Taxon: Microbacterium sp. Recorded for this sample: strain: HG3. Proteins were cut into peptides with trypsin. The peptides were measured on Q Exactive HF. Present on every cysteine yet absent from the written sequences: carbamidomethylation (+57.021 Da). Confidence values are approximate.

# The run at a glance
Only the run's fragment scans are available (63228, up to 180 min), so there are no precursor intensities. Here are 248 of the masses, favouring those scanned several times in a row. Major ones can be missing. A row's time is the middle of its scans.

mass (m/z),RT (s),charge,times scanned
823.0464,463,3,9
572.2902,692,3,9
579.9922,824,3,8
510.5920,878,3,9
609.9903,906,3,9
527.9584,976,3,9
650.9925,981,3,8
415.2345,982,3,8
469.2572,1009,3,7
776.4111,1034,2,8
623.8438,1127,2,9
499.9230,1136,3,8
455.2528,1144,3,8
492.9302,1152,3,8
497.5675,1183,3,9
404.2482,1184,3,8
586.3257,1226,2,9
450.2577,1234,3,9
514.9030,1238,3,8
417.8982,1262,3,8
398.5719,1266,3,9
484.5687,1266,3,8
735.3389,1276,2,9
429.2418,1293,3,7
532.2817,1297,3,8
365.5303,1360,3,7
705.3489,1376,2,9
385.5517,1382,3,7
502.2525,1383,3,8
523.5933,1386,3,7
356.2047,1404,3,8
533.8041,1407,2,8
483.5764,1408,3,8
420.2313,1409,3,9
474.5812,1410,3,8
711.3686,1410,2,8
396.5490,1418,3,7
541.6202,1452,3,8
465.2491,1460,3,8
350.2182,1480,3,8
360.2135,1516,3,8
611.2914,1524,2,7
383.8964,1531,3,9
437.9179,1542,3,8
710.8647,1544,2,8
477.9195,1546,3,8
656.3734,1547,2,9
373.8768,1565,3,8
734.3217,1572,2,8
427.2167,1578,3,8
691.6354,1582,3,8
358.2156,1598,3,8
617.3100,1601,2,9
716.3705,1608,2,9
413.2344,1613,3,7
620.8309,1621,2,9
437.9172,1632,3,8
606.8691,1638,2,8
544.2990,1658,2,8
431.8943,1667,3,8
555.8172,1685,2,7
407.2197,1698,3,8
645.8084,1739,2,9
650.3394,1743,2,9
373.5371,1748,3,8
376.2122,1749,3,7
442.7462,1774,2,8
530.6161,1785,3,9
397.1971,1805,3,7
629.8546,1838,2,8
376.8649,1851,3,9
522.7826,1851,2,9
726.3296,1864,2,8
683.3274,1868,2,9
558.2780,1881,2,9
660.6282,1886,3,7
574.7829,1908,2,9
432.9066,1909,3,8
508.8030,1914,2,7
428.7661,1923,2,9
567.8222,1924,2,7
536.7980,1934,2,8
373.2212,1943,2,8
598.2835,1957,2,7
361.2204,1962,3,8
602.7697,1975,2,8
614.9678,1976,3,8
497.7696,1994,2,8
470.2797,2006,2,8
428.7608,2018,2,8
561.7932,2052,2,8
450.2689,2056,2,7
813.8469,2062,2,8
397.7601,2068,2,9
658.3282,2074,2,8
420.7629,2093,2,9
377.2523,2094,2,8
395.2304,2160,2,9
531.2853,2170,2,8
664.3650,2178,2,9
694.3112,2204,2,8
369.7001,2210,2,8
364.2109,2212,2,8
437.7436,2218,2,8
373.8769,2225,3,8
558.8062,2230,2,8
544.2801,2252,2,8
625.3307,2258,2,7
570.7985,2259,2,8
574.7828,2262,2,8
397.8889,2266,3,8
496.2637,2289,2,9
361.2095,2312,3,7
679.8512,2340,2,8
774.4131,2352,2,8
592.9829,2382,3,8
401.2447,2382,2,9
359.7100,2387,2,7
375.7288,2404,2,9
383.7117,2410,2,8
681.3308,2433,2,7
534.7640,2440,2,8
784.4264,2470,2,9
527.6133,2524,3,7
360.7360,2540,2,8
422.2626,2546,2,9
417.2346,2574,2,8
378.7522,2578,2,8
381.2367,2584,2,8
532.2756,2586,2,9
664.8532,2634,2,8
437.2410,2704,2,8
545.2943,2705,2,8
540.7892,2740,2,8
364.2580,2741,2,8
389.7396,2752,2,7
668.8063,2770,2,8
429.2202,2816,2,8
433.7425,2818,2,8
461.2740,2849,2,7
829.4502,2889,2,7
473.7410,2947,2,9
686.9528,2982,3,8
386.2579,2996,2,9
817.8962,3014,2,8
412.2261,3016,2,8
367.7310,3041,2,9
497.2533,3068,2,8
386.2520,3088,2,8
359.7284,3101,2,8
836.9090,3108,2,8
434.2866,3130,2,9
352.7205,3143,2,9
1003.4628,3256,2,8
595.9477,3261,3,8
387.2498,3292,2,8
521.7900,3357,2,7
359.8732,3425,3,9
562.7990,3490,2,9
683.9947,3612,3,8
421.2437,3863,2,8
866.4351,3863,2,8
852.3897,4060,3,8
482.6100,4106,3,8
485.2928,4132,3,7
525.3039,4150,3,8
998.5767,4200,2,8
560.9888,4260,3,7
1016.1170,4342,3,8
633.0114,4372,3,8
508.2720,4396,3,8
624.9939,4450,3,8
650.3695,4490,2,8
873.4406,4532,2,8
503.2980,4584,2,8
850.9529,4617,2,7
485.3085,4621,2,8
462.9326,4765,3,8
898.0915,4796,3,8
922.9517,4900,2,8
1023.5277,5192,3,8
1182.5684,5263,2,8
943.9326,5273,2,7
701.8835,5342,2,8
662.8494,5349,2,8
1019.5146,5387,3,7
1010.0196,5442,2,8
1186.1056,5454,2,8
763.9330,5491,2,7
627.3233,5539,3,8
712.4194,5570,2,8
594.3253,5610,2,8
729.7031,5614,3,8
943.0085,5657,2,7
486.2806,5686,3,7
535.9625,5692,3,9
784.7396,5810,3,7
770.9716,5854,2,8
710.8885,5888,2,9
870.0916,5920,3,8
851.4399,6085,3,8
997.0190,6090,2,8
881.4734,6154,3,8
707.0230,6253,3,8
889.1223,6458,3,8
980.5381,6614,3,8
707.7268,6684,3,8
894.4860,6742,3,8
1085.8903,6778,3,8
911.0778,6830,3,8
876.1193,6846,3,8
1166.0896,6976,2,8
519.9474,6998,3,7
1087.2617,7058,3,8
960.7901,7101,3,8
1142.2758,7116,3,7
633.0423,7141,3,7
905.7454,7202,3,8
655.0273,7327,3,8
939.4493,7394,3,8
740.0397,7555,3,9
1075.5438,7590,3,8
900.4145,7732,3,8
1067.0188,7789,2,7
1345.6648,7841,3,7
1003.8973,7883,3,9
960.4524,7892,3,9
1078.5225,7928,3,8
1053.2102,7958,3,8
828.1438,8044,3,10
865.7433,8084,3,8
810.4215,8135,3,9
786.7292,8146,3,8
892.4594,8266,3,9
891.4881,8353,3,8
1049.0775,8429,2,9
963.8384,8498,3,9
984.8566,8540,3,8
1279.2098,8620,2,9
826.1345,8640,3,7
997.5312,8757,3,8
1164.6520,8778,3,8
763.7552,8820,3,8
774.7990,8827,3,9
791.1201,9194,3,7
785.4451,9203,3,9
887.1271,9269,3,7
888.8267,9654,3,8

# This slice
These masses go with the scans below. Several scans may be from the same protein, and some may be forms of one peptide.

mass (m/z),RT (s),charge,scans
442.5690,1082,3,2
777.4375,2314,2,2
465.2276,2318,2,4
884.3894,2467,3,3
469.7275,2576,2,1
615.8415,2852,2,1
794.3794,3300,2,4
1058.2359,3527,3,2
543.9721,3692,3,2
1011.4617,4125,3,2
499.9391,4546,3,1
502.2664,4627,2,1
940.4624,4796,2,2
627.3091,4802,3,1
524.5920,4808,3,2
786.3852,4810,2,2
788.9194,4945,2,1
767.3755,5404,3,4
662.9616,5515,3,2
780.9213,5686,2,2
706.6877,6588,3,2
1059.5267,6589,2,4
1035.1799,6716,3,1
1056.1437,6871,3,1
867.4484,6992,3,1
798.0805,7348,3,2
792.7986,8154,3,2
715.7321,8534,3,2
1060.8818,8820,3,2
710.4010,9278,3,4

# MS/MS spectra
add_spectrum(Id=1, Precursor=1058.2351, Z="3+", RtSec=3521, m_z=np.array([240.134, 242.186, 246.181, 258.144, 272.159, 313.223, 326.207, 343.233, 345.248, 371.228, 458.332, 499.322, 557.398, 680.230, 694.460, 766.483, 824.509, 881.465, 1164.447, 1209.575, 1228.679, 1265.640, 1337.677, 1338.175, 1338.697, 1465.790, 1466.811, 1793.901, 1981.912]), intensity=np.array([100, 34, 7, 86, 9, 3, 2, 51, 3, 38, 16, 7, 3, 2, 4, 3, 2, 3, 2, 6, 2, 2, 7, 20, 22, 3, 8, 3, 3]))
Peptide call: VSALKPAVDQALADRGDGEQQTVEHVLVVK
Estimated confidence: 0.90
What each peak is:
- b3-18, 240.134
- internal LK, 242.186
- y2, 246.181
- b3, 258.144
- internal SAL, 272.159
- internal ALK, 313.223
- a4, 343.233
- y3, 345.248
- b4, 371.228
- y4, 458.332
- b5, 499.322
- y5, 557.398
- y6, 694.460
- b8, 766.483
- y25(2+), 1337.677
- y25(2+) 13C, 1338.175
- y13, 1465.790

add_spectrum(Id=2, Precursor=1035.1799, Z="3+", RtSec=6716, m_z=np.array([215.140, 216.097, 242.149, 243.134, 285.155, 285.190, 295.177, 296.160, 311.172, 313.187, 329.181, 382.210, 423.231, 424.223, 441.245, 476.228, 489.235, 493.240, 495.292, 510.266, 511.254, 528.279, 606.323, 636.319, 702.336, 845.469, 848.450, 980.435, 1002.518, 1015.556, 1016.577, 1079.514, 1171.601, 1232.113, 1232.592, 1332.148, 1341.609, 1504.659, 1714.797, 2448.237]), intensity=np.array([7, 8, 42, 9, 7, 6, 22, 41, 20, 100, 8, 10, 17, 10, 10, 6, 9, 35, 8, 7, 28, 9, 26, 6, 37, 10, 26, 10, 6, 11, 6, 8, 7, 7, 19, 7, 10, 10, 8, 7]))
Peptide call: QALQSIADGTDAEDLRTLLEDELTSTAAR
Estimated confidence: 0.90
What each peak is:
- internal TL, 215.140
- internal QS, 216.097
- internal LQ, 242.149
- internal LE, 243.134
- a3, 285.190
- b3-18, 295.177
- b3-17, 296.160
- internal LQS-18, 311.172
- b3, 313.187
- internal LQS, 329.181
- b4-18, 423.231
- b4-17, 424.223
- b4, 441.245
- b5-18, 510.266
- b5-17, 511.254
- b5, 528.279
- y6, 606.323
- y8, 848.450
- y18(2+), 1002.518
- y23(2+), 1232.113
- y25(2+), 1332.148

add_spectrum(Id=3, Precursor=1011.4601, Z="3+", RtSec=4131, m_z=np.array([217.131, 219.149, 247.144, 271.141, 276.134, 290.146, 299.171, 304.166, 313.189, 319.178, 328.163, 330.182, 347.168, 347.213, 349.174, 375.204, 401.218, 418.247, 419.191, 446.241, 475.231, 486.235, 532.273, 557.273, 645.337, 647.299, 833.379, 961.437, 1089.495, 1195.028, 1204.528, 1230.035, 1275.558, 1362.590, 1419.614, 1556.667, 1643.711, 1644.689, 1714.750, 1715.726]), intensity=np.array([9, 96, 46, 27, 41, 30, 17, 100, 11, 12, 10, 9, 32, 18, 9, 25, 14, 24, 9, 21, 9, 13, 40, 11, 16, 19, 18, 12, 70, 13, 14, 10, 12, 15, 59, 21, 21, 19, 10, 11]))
Peptide call: VFGAAQALQDESTASHGSADGAQWDLEDR
Estimated confidence: 0.99
What each peak is:
- a2, 219.149
- b2, 247.144
- internal AAQ, 271.141
- internal FGA, 276.134
- y2, 290.146
- b3, 304.166
- internal QAL, 313.189
- internal GAAQ, 328.163
- b4, 375.204
- a5, 418.247
- y3, 419.191
- b5, 446.241
- y4, 532.273
- b6-17, 557.273
- b7, 645.337
- y5, 647.299
- y6, 833.379
- y7, 961.437
- y9, 1089.495
- y10, 1204.528
- y23(2+), 1230.035
- y11, 1275.558
- y12, 1362.590
- y13, 1419.614
- y14, 1556.667
- y15, 1643.711
- y16, 1714.750

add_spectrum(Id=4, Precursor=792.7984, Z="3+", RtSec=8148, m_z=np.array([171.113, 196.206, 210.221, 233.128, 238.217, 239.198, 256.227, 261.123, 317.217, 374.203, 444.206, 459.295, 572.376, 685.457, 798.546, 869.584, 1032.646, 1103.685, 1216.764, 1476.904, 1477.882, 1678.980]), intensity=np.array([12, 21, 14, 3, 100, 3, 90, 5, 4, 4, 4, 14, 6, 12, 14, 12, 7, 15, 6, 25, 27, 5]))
Peptide call: unassigned

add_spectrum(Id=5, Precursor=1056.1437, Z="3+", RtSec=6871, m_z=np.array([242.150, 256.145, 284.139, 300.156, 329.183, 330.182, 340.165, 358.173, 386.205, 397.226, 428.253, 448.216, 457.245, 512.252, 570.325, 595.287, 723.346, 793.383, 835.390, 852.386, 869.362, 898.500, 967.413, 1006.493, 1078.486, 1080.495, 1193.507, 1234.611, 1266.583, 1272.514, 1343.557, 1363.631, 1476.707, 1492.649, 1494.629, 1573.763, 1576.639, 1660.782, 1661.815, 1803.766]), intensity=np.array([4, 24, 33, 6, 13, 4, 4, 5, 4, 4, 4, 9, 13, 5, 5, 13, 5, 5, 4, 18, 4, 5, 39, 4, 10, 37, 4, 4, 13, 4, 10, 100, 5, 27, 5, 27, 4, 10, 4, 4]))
Peptide call: ALDGDEGPNTGGMGAYSPLPWLDEQFGSER
Estimated confidence: 0.99
What each peak is:
- internal PW-28, 256.145
- internal PW, 284.139
- b3, 300.156
- internal LPW, 397.226
- y4, 448.216
- internal PWLD, 512.252
- y5, 595.287
- y6, 723.346
- y7, 852.386
- b9, 869.362
- y8, 967.413
- y9, 1080.495
- y10, 1266.583
- b14, 1272.514
- b15, 1343.557
- y11, 1363.631
- y12, 1476.707
- y13, 1573.763
- b17-17, 1576.639
- y14, 1660.782
- b19, 1803.766

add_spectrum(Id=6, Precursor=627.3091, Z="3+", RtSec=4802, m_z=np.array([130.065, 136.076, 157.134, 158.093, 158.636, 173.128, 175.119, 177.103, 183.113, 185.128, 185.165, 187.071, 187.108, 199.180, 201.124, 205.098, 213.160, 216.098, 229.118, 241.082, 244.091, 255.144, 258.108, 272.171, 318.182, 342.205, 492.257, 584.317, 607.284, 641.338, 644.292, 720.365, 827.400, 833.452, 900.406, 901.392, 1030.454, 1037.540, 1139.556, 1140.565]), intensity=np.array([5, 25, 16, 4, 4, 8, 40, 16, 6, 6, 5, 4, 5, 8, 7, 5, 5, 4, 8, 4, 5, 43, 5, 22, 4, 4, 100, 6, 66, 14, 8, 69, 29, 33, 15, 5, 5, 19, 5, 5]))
Peptide call: LSQEDAAQGFLLDGYPR
Estimated confidence: 0.99
What each peak is:
- imm Y, 136.076
- y1-17, 158.093
- a2, 173.128
- y1, 175.119
- internal GF-28, 177.103
- b2-18, 183.113
- internal DA, 187.071
- b2, 201.124
- internal GF, 205.098
- internal SQ, 216.098
- internal LD, 229.118
- y2-17, 255.144
- internal QE, 258.108
- y2, 272.171
- internal GFL, 318.182
- internal LLD, 342.205
- y4, 492.257
- y5, 607.284
- b6, 644.292
- y6, 720.365
- y7, 833.452
- b9, 900.406
- b10-17, 1030.454
- y9, 1037.540

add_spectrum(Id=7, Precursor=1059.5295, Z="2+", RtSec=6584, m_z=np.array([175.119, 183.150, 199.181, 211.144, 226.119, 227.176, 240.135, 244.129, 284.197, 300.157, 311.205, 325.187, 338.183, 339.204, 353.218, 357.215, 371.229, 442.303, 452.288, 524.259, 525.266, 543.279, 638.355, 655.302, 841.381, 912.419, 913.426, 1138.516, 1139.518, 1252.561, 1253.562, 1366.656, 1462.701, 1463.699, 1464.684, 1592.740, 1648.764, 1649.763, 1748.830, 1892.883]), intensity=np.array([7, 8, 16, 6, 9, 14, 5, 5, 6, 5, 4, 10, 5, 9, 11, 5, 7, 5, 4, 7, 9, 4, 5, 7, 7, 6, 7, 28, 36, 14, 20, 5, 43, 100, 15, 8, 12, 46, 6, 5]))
Peptide call: LLGSVGEPINPEAWMWYR
Estimated confidence: 0.99
What each peak is:
- y1, 175.119
- a2, 199.181
- internal GSV-18, 226.119
- b2, 227.176
- internal GSV, 244.129
- b3, 284.197
- internal PIN, 325.187
- y2, 338.183
- b4-18, 353.218
- internal LGSV, 357.215
- b4, 371.229
- b5-18, 452.288
- y3, 524.259
- b7-18, 638.355
- y4, 655.302
- y5, 841.381
- y6, 912.419
- y6 13C, 913.426
- y8, 1138.516
- y8 13C, 1139.518
- y9, 1252.561
- y9 13C, 1253.562
- y11, 1462.701
- y13, 1648.764

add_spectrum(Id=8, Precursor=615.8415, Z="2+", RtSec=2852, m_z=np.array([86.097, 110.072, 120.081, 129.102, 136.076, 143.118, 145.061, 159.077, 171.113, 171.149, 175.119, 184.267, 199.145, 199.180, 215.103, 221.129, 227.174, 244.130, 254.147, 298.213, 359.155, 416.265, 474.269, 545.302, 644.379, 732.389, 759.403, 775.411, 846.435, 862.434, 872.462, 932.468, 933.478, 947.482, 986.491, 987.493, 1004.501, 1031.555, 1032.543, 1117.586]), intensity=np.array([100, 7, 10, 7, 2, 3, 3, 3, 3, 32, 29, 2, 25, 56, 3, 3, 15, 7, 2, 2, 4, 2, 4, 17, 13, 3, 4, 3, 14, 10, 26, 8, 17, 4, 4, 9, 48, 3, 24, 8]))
Peptide call: ILGTSDVALADR
Estimated confidence: 0.99
What each peak is:
- imm L/I, 86.097
- internal LG-28, 143.118
- internal GT, 159.077
- internal LG, 171.113
- y1, 175.119
- a2, 199.180
- internal DV, 215.103
- b2, 227.174
- y4, 474.269
- y5, 545.302
- y6, 644.379
- y7, 759.403
- y8, 846.435
- y9, 947.482
- y10-18, 986.491
- y10, 1004.501
- y11, 1117.586

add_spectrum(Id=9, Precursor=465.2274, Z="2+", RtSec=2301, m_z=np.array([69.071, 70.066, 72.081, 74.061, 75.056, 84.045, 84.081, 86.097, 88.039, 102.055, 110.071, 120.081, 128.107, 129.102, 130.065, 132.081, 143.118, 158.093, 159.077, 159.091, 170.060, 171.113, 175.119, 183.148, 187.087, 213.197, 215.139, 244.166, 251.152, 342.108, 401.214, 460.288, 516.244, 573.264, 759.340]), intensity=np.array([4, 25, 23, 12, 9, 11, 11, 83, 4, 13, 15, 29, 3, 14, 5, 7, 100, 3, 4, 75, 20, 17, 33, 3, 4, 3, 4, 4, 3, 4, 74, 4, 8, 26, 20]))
Peptide call: GIWGDPER
Estimated confidence: 0.99
What each peak is:
- imm P, 70.066
- imm E-18, 84.045
- imm L/I, 86.097
- imm D, 88.039
- imm E, 102.055
- a2, 143.118
- y1-17, 158.093
- imm W, 159.091
- b2, 171.113
- y1, 175.119
- y3, 401.214
- y4, 516.244
- y5, 573.264
- y6, 759.340

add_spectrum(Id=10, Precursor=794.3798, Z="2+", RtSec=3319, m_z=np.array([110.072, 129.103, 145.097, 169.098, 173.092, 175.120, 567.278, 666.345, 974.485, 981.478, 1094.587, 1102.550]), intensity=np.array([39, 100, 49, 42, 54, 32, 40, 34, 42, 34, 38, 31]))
Peptide call: TASSM(ox)IDTVVGYAEK
Estimated confidence: 0.90
What each peak is:
- y1-18, 129.103
- a2, 145.097
- b2, 173.092
- y5, 567.278
- y6, 666.345
- y9, 981.478
- y10, 1094.587

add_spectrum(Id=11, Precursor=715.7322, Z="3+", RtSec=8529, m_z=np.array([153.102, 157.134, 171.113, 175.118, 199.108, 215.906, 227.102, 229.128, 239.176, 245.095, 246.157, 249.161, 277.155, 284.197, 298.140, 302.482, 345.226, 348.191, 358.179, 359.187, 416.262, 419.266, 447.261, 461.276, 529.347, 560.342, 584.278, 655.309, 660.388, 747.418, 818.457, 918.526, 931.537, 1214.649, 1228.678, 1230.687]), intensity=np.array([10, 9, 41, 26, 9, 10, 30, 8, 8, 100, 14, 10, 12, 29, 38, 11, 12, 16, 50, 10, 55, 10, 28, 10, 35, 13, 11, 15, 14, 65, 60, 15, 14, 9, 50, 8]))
Peptide call: VAIYLPM(ox)IPEAIASMLAVAR
Estimated confidence: 0.75
Lower-ranked matches: VALYLPM(ox)IPEAIASMLAVAR, probability 0.25
The I/L forms fit the peaks equally well.
What each peak is, taking the likeliest candidate:
- b2-18, 153.102
- b2, 171.113
- y1, 175.118
- internal PE-28, 199.108
- internal PE, 227.102
- y2-17, 229.128
- internal PM(ox), 245.095
- y2, 246.157
- internal IY-28, 249.161
- internal IY, 277.155
- b3, 284.197
- internal PEA, 298.140
- y3, 345.226
- internal AIY, 348.191
- internal LPM(ox), 358.179
- y4, 416.262
- a4, 419.266
- b4, 447.261
- internal AIYL, 461.276
- y5, 529.347
- b5, 560.342
- internal PM(ox)IPE, 584.278
- internal PM(ox)IPEA, 655.309
- y6, 660.388
- y7, 747.418
- y8, 818.457
- y9, 931.537
- b11, 1214.649
- y12, 1228.678

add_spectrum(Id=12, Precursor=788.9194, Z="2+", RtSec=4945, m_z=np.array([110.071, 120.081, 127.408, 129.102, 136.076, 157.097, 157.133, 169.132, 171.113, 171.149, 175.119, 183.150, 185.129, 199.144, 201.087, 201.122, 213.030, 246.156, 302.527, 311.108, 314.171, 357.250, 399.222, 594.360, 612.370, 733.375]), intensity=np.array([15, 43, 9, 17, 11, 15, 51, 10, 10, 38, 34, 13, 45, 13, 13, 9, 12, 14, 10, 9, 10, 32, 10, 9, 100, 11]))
Peptide call: ALEYM(ox)DLIPGTPLK
Estimated confidence: 0.90
What each peak is:
- y1-18, 129.102
- imm Y, 136.076
- a2, 157.133
- b2, 185.129
- internal YM(ox), 311.108
- b3, 314.171
- y3, 357.250
- y6-18, 594.360
- y6, 612.370

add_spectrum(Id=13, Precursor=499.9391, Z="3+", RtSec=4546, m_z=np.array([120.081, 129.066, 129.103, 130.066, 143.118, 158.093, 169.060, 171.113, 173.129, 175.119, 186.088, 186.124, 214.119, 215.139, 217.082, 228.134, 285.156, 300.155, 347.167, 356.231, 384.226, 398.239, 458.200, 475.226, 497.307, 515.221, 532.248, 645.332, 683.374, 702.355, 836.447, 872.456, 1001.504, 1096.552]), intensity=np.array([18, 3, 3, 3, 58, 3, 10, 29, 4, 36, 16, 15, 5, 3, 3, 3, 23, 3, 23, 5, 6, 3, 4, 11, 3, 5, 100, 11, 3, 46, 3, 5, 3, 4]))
Peptide call: VANVLEGLGIGQGDR
Estimated confidence: 0.99
What each peak is:
- a2, 143.118
- y1-17, 158.093
- b2, 171.113
- y1, 175.119
- internal AN, 186.088
- internal NV-28, 186.124
- internal NV, 214.119
- internal GLG, 228.134
- b3, 285.156
- internal LEG, 300.155
- y3, 347.167
- a4, 356.231
- b4, 384.226
- internal ANVL, 398.239
- y4-17, 458.200
- y4, 475.226
- b5, 497.307
- y5-17, 515.221
- y5, 532.248
- y6, 645.332
- b7, 683.374
- y7, 702.355
- b9-17, 836.447
- y9, 872.456
- y10, 1001.504

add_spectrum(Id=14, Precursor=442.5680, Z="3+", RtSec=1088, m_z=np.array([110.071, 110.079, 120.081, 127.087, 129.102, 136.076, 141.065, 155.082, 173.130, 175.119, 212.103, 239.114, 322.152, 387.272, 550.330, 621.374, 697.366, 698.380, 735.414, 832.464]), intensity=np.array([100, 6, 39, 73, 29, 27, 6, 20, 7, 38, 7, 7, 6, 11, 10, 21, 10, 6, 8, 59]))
Peptide call: GPTTHPNAYLVR
Estimated confidence: 0.90
What each peak is:
- imm H, 110.071
- a2, 127.087
- imm Y, 136.076
- b2, 155.082
- y1, 175.119
- internal PN, 212.103
- internal TH, 239.114
- y3, 387.272
- y4, 550.330
- y5, 621.374
- y6, 735.414
- y7, 832.464

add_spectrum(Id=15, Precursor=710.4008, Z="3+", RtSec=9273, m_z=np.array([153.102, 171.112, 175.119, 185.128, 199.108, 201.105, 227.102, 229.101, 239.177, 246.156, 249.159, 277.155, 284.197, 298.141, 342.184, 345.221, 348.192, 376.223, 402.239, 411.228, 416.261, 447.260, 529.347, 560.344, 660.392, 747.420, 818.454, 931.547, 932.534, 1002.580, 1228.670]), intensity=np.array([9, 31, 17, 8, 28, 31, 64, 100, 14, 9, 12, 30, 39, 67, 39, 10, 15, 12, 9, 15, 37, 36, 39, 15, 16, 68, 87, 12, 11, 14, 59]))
Peptide call: VAIYLPMIPEAIASMLAVAR
Estimated confidence: 0.75
Lower-ranked matches: VALYLPMIPEAIASMLAVAR, probability 0.25
The I/L forms fit the peaks equally well.
What each peak is, taking the likeliest candidate:
- b2-18, 153.102
- b2, 171.112
- y1, 175.119
- internal AI, 185.128
- internal PE-28, 199.108
- internal PM-28, 201.105
- internal PE, 227.102
- internal PM, 229.101
- y2, 246.156
- internal IY-28, 249.159
- internal IY, 277.155
- b3, 284.197
- internal PEA, 298.141
- internal LPM, 342.184
- y3, 345.221
- internal AIY, 348.192
- y4, 416.261
- b4, 447.260
- y5, 529.347
- b5, 560.344
- y6, 660.392
- y7, 747.420
- y8, 818.454
- y9, 931.547
- y10, 1002.580
- y12, 1228.670

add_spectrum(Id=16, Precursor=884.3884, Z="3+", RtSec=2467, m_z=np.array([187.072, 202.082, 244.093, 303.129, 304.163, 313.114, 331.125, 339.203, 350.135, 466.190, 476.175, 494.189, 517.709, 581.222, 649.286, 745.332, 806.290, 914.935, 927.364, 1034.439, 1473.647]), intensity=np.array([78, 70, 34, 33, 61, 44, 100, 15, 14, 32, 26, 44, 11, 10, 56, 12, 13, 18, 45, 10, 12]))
Peptide call: SGGEYSDQPLQPPRPDYDESEER
Estimated confidence: 0.90
What each peak is:
- internal GE, 187.072
- b3, 202.082
- internal DQ, 244.093
- a4, 303.129
- y2, 304.163
- b4-18, 313.114
- b4, 331.125
- internal QPL, 339.203
- internal GEY, 350.135
- b5-18, 476.175
- b5, 494.189
- b6, 581.222
- y5, 649.286
- y12(2+), 745.332
- b8-18, 806.290
- y7, 927.364
- b10, 1034.439

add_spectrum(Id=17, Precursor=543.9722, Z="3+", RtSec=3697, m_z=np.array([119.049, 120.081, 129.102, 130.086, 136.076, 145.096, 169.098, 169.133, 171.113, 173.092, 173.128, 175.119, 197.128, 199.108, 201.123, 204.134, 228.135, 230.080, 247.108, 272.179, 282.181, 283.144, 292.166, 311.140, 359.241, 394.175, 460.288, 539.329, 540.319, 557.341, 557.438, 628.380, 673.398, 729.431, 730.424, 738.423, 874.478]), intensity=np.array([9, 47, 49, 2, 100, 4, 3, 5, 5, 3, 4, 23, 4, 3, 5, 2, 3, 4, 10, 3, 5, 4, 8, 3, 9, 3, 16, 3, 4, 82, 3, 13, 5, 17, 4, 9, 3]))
Peptide call: YKVSIFYTAPTAIR
Estimated confidence: 0.99
What each peak is:
- imm F, 120.081
- imm Y, 136.076
- internal TA-28, 145.096
- internal AP, 169.098
- internal PT-28, 171.113
- internal TA, 173.092
- internal SI-28, 173.128
- y1, 175.119
- internal PT, 199.108
- internal SI, 201.123
- internal FY-28, 283.144
- b2, 292.166
- internal FY, 311.140
- y3, 359.241
- y4, 460.288
- y5-18, 539.329
- y5-17, 540.319
- y5, 557.341
- y6, 628.380
- y7, 729.431
- b6, 738.423
- y8-18, 874.478

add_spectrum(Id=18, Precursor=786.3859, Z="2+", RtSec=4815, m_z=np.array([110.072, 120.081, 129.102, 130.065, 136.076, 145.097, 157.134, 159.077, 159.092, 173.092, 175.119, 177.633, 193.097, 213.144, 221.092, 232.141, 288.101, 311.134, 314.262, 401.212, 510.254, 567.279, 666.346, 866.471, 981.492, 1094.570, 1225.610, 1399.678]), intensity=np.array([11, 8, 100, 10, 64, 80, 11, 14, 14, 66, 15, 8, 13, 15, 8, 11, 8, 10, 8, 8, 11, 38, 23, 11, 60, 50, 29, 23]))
Against scan 10, the neutral mass is about 15.99 Da lighter. The peaks in common include that scan's b2, y5, y6, y9 and y10.
Peptide call: TASSMIDTVVGYAEK
Estimated confidence: 0.98
What each peak is:
- y1-18, 129.102
- imm Y, 136.076
- a2, 145.097
- internal AS, 159.077
- b2, 173.092
- internal GY-28, 193.097
- internal GY, 221.092
- y4, 510.254
- y5, 567.279
- y6, 666.346
- y8, 866.471
- y9, 981.492
- y10, 1094.570
- y11, 1225.610
- y13, 1399.678

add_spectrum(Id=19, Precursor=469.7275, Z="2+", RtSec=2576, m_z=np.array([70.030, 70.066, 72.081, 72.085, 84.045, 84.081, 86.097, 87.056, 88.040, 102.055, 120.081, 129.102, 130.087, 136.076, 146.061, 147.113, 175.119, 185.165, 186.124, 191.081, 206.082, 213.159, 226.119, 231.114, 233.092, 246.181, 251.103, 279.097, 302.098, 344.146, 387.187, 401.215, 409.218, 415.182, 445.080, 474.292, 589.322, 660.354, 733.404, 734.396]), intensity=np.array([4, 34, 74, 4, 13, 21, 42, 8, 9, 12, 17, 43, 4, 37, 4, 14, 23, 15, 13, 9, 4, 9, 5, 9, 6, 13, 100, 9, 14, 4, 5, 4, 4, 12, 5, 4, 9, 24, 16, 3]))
Peptide call: DYADDLVK
Estimated confidence: 0.99
What each peak is:
- imm V, 72.081
- imm K-17, 84.081
- imm L/I, 86.097
- a1, 88.040
- y1-18, 129.102
- y1-17, 130.087
- imm Y, 136.076
- y1, 147.113
- internal LV-28, 185.165
- internal LV, 213.159
- y2, 246.181
- a2, 251.103
- b2, 279.097
- internal ADD, 302.098
- internal DDL, 344.146
- internal ADDL, 415.182
- y4, 474.292
- y5, 589.322
- y6, 660.354

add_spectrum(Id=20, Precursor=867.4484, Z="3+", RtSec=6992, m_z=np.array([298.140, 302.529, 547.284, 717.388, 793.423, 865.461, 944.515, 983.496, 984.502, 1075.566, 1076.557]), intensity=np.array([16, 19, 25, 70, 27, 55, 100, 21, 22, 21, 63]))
Peptide call: SLHDVGLAAWFGGTLMGAVGLNGGTAK
Estimated confidence: 0.60
What each peak is:
- y6, 547.284
- y8, 717.388
- b8, 793.423
- y11, 944.515
- y12, 1075.566

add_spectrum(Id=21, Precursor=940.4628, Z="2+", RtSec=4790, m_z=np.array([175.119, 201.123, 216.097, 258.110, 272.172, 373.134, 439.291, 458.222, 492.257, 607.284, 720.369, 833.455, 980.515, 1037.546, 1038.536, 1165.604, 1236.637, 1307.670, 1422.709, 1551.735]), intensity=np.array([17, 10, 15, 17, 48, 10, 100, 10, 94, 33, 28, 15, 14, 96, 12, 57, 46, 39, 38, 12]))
The same neutral mass as scan 6, at another charge and at about the same time. Recurring here: scan 6's b2, y1, y2, y4, y5, y6, y7 and y9.
Peptide call: LSQEDAAQGFLLDGYPR
Estimated confidence: 0.99
What each peak is:
- y1, 175.119
- b2, 201.123
- internal SQ, 216.097
- internal QE, 258.110
- y2, 272.172
- internal QED, 373.134
- b4, 458.222
- y4, 492.257
- y5, 607.284
- y6, 720.369
- y7, 833.455
- y8, 980.515
- y9, 1037.546
- y10, 1165.604
- y11, 1236.637
- y12, 1307.670
- y13, 1422.709
- y14, 1551.735

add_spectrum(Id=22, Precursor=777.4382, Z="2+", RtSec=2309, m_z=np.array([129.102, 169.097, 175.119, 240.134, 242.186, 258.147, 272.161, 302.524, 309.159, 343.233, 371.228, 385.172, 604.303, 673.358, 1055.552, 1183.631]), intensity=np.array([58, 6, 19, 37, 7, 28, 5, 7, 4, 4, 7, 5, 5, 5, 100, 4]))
Peptide call: VSALKPAVDQALADR
Estimated confidence: 0.90
What each peak is:
- b2-18, 169.097
- y1, 175.119
- b3-18, 240.134
- internal LK, 242.186
- b3, 258.147
- internal SAL, 272.161
- a4, 343.233
- b4, 371.228
- y6, 673.358
- y10, 1055.552
- y11, 1183.631

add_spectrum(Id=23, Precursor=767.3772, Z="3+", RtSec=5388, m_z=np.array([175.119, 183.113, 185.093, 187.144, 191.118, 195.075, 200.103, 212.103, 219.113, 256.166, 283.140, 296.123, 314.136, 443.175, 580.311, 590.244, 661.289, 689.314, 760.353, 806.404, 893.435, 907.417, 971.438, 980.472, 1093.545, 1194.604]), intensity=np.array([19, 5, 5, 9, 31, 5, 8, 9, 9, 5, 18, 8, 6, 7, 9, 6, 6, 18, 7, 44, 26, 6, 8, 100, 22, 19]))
Peptide call: FAPSEEFVAQTISSPELYER
Estimated confidence: 0.99
What each peak is:
- y1, 175.119
- internal PS, 185.093
- a2, 191.118
- internal AQ, 200.103
- b2, 219.113
- internal PSE-18, 296.123
- internal PSE, 314.136
- internal PSEE, 443.175
- y4, 580.311
- internal PSEEF, 590.244
- b6, 661.289
- internal PSEEFV, 689.314
- y6, 806.404
- y7, 893.435
- b8, 907.417
- y8, 980.472
- y9, 1093.545
- y10, 1194.604

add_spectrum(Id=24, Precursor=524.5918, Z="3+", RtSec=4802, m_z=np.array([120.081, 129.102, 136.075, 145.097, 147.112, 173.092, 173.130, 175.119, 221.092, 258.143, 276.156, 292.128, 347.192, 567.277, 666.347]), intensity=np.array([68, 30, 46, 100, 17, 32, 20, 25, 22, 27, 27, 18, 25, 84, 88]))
Same neutral mass as scan 18, in a different charge state and at about the same time. The peaks in common include scan 18's b2, y5 and y6.
Peptide call: TASSMIDTVVGYAEK
Estimated confidence: 0.80
Lower-ranked matches: TAASM(ox)IDTVVGYAEK, probability 0.10
The fragments do not clearly separate these candidates.
What each peak is, taking the likeliest candidate:
- y1-18, 129.102
- imm Y, 136.075
- a2, 145.097
- y1, 147.112
- b2, 173.092
- internal GY, 221.092
- y2-18, 258.143
- y2, 276.156
- internal GYA, 292.128
- y3, 347.192
- y5, 567.277
- y6, 666.347

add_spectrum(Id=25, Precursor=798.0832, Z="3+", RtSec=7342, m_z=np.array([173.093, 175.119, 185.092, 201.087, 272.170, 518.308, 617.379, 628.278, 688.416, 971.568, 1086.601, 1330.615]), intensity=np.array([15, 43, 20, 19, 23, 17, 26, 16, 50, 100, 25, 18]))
Peptide call: EGPSFGAVFTAEIDPSVAVFVPR
Estimated confidence: 0.90
What each peak is:
- internal TA, 173.093
- y1, 175.119
- internal PS, 185.092
- internal AE, 201.087
- y2, 272.170
- y4, 518.308
- y5, 617.379
- b7-18, 628.278
- y6, 688.416
- y9, 971.568
- y10, 1086.601

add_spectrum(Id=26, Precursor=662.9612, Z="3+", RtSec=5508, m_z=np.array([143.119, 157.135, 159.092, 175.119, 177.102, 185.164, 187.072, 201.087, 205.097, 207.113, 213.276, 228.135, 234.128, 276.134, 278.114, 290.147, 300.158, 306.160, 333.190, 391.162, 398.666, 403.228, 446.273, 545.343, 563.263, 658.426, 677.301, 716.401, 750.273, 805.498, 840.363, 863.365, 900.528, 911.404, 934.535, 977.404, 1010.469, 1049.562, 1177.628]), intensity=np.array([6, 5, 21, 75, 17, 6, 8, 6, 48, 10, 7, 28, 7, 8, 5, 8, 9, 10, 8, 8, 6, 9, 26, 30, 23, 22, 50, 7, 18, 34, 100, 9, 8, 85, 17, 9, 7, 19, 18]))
Peptide call: WFDDGELNVAYNCLDR
Estimated confidence: 0.99
What each peak is:
- imm W, 159.092
- y1, 175.119
- internal GE, 187.072
- internal LN, 228.135
- internal YN, 278.114
- y2, 290.147
- a2, 306.160
- y3, 403.228
- y4, 563.263
- y5, 677.301
- b6, 750.273
- y6, 840.363
- b7, 863.365
- y7, 911.404
- b8, 977.404
- y8, 1010.469

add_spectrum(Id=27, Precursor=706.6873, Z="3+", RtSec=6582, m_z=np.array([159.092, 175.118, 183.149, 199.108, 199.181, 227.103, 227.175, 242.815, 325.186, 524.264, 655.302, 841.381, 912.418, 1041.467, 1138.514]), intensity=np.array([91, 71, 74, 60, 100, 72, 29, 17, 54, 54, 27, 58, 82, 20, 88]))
Same neutral mass as scan 7, in a different charge state and at about the same time. The peaks in common include that scan's b2, y1, y3, y4, y5, y6 and y8.
Peptide call: LLGSVGEPINPEAWMWYR
Estimated confidence: 0.90
What each peak is:
- imm W, 159.092
- y1, 175.118
- internal EP-28, 199.108
- a2, 199.181
- internal EP, 227.103
- b2, 227.175
- internal PIN, 325.186
- y3, 524.264
- y4, 655.302
- y5, 841.381
- y6, 912.418
- y7, 1041.467
- y8, 1138.514

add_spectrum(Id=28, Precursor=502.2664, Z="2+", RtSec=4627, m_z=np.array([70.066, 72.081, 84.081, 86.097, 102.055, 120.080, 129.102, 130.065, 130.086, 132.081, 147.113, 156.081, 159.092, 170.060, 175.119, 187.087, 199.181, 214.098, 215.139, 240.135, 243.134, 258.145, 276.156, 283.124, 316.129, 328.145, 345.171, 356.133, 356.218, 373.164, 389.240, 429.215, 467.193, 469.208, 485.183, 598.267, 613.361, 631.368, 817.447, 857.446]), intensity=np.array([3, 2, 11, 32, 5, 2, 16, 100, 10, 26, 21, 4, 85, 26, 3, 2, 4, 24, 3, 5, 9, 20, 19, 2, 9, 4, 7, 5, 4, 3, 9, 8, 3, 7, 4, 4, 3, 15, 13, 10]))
Peptide call: WWELIEK
Estimated confidence: 0.50
Lower-ranked matches: WWEIIEK, probability 0.50
The I/L forms fit the peaks equally well.
What each peak is, taking the likeliest candidate:
- imm K-17, 84.081
- imm L/I, 86.097
- imm E, 102.055
- y1-18, 129.102
- y1-17, 130.086
- y1, 147.113
- imm W, 159.092
- internal EL-28, 215.139
- internal EL, 243.134
- y2-18, 258.145
- y2, 276.156
- internal WE, 316.129
- a2, 345.171
- internal ELI, 356.218
- b2, 373.164
- y3, 389.240
- internal WEL, 429.215
- y5-18, 613.361
- y5, 631.368
- y6, 817.447

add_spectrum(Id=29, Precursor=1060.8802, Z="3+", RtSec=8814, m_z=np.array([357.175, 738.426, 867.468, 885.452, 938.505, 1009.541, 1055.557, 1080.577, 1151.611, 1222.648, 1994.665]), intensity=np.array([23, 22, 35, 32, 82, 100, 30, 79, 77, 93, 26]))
Peptide call: TLTGFEHVAVALADGLESFAAAAAEGAVLGGHK
Estimated confidence: 0.90
What each peak is:
- internal LADG, 357.175
- y8, 738.426
- y9, 867.468
- b8, 885.452
- y10, 938.505
- y11, 1009.541
- b10, 1055.557
- y12, 1080.577
- y13, 1151.611
- y14, 1222.648

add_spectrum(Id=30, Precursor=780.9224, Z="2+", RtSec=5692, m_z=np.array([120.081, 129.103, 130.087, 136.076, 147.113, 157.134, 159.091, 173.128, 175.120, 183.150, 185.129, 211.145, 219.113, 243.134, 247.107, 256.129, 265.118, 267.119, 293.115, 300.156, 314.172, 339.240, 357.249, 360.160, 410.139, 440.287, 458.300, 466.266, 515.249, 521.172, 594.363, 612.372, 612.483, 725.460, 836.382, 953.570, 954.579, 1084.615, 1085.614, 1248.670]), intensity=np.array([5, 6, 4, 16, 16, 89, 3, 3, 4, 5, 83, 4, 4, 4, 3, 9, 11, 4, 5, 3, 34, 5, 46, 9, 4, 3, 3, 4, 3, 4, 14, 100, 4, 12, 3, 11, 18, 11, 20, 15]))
Relative to scan 12, the neutral mass is about 15.99 Da lighter. The peaks in common include scan 12's b2, b3, y3 and y6.
Peptide call: ALEYMDLIPGTPLK
Estimated confidence: 0.99
What each peak is:
- y1-18, 129.103
- y1-17, 130.087
- imm Y, 136.076
- y1, 147.113
- a2, 157.134
- internal IP-28, 183.150
- b2, 185.129
- internal IP, 211.145
- internal LE, 243.134
- internal PGT, 256.129
- internal EY-28, 265.118
- internal EY, 293.115
- b3, 314.172
- y3-18, 339.240
- y3, 357.249
- internal MDL, 360.160
- internal YMD, 410.139
- y4-18, 440.287
- y4, 458.300
- internal PGTPL, 466.266
- y6-18, 594.363
- y6, 612.372
- y7, 725.460
- b7, 836.382
- y9, 953.570
- y10, 1084.615

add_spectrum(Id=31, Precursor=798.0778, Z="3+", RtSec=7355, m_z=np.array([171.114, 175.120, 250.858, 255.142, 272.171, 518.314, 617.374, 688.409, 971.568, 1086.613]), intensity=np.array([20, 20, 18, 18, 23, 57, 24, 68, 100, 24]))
Same precursor as scan 25 and at about the same time. Recurring here: scan 25's y1, y2, y4, y5, y6, y9 and y10.
Peptide call: EGPSFGAVFTAEIDPSVAVFVPR
Estimated confidence: 0.90
What each peak is:
- internal AV, 171.114
- y1, 175.120
- y2-17, 255.142
- y2, 272.171
- y4, 518.314
- y5, 617.374
- y6, 688.409
- y9, 971.568
- y10, 1086.613

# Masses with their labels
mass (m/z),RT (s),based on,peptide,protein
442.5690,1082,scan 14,GPTTHPNAYLVR,-
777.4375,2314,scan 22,VSALKPAVDQALADR,acs
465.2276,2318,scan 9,GIWGDPER,acs
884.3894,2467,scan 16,SGGEYSDQPLQPPRPDYDESEER,-
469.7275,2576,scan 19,DYADDLVK,-
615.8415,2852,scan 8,ILGTSDVALADR,-
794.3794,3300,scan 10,TASSM(ox)IDTVVGYAEK,MotA/TolQ/ExbB proton channel family protein (A0ACD4B979)
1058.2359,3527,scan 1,VSALKPAVDQALADRGDGEQQTVEHVLVVK,acs
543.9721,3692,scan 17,YKVSIFYTAPTAIR,acs
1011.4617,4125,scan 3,VFGAAQALQDESTASHGSADGAQWDLEDR,-
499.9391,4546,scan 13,VANVLEGLGIGQGDR,acs
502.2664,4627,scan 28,WWELIEK (I or L uncertain),acs
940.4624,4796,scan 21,LSQEDAAQGFLLDGYPR,-
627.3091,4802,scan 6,LSQEDAAQGFLLDGYPR,-
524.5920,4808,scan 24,TASSMIDTVVGYAEK (uncertain),"MotA/TolQ/ExbB proton channel family protein (A0ACD4B979), if the peptide is right"
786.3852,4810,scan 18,TASSMIDTVVGYAEK,MotA/TolQ/ExbB proton channel family protein (A0ACD4B979)
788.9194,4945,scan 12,ALEYM(ox)DLIPGTPLK,-
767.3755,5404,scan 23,FAPSEEFVAQTISSPELYER,-
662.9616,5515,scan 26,WFDDGELNVAYNCLDR,acs
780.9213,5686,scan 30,ALEYMDLIPGTPLK,-
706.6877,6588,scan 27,LLGSVGEPINPEAWMWYR,acs
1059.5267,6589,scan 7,LLGSVGEPINPEAWMWYR,acs
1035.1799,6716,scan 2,QALQSIADGTDAEDLRTLLEDELTSTAAR,MotA/TolQ/ExbB proton channel family protein (A0ACD4B979)
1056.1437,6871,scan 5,ALDGDEGPNTGGMGAYSPLPWLDEQFGSER,-
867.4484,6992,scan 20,SLHDVGLAAWFGGTLMGAVGLNGGTAK (uncertain),-
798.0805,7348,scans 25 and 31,EGPSFGAVFTAEIDPSVAVFVPR,-
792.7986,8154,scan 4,unknown,-
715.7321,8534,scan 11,VAIYLPM(ox)IPEAIASMLAVAR (I or L uncertain),acs
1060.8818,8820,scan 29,TLTGFEHVAVALADGLESFAAAAAEGAVLGGHK,-
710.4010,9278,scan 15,VAIYLPMIPEAIASMLAVAR (I or L uncertain),acs

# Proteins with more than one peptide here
- Scans 1, 7, 9, 11, 13, 15, 17, 22, 26, 27 and 28: 9 peptides of Acetyl-coenzyme A synthetase (acs, A0AAJ5V8X6, Microbacterium maritypicum). These scans cover residues 71-86, 122-156, 197-226, 348-368, 388-405 and 482-489 of its 655 residues.
- Scans 2, 10 and 18: 2 peptides of MotA/TolQ/ExbB proton channel family protein (NMQ05_04955, A0ACD4B979, Microbacterium maritypicum). These scans cover residues 73-87 and 110-138 of its 269 residues. Scan 24 may belong here too.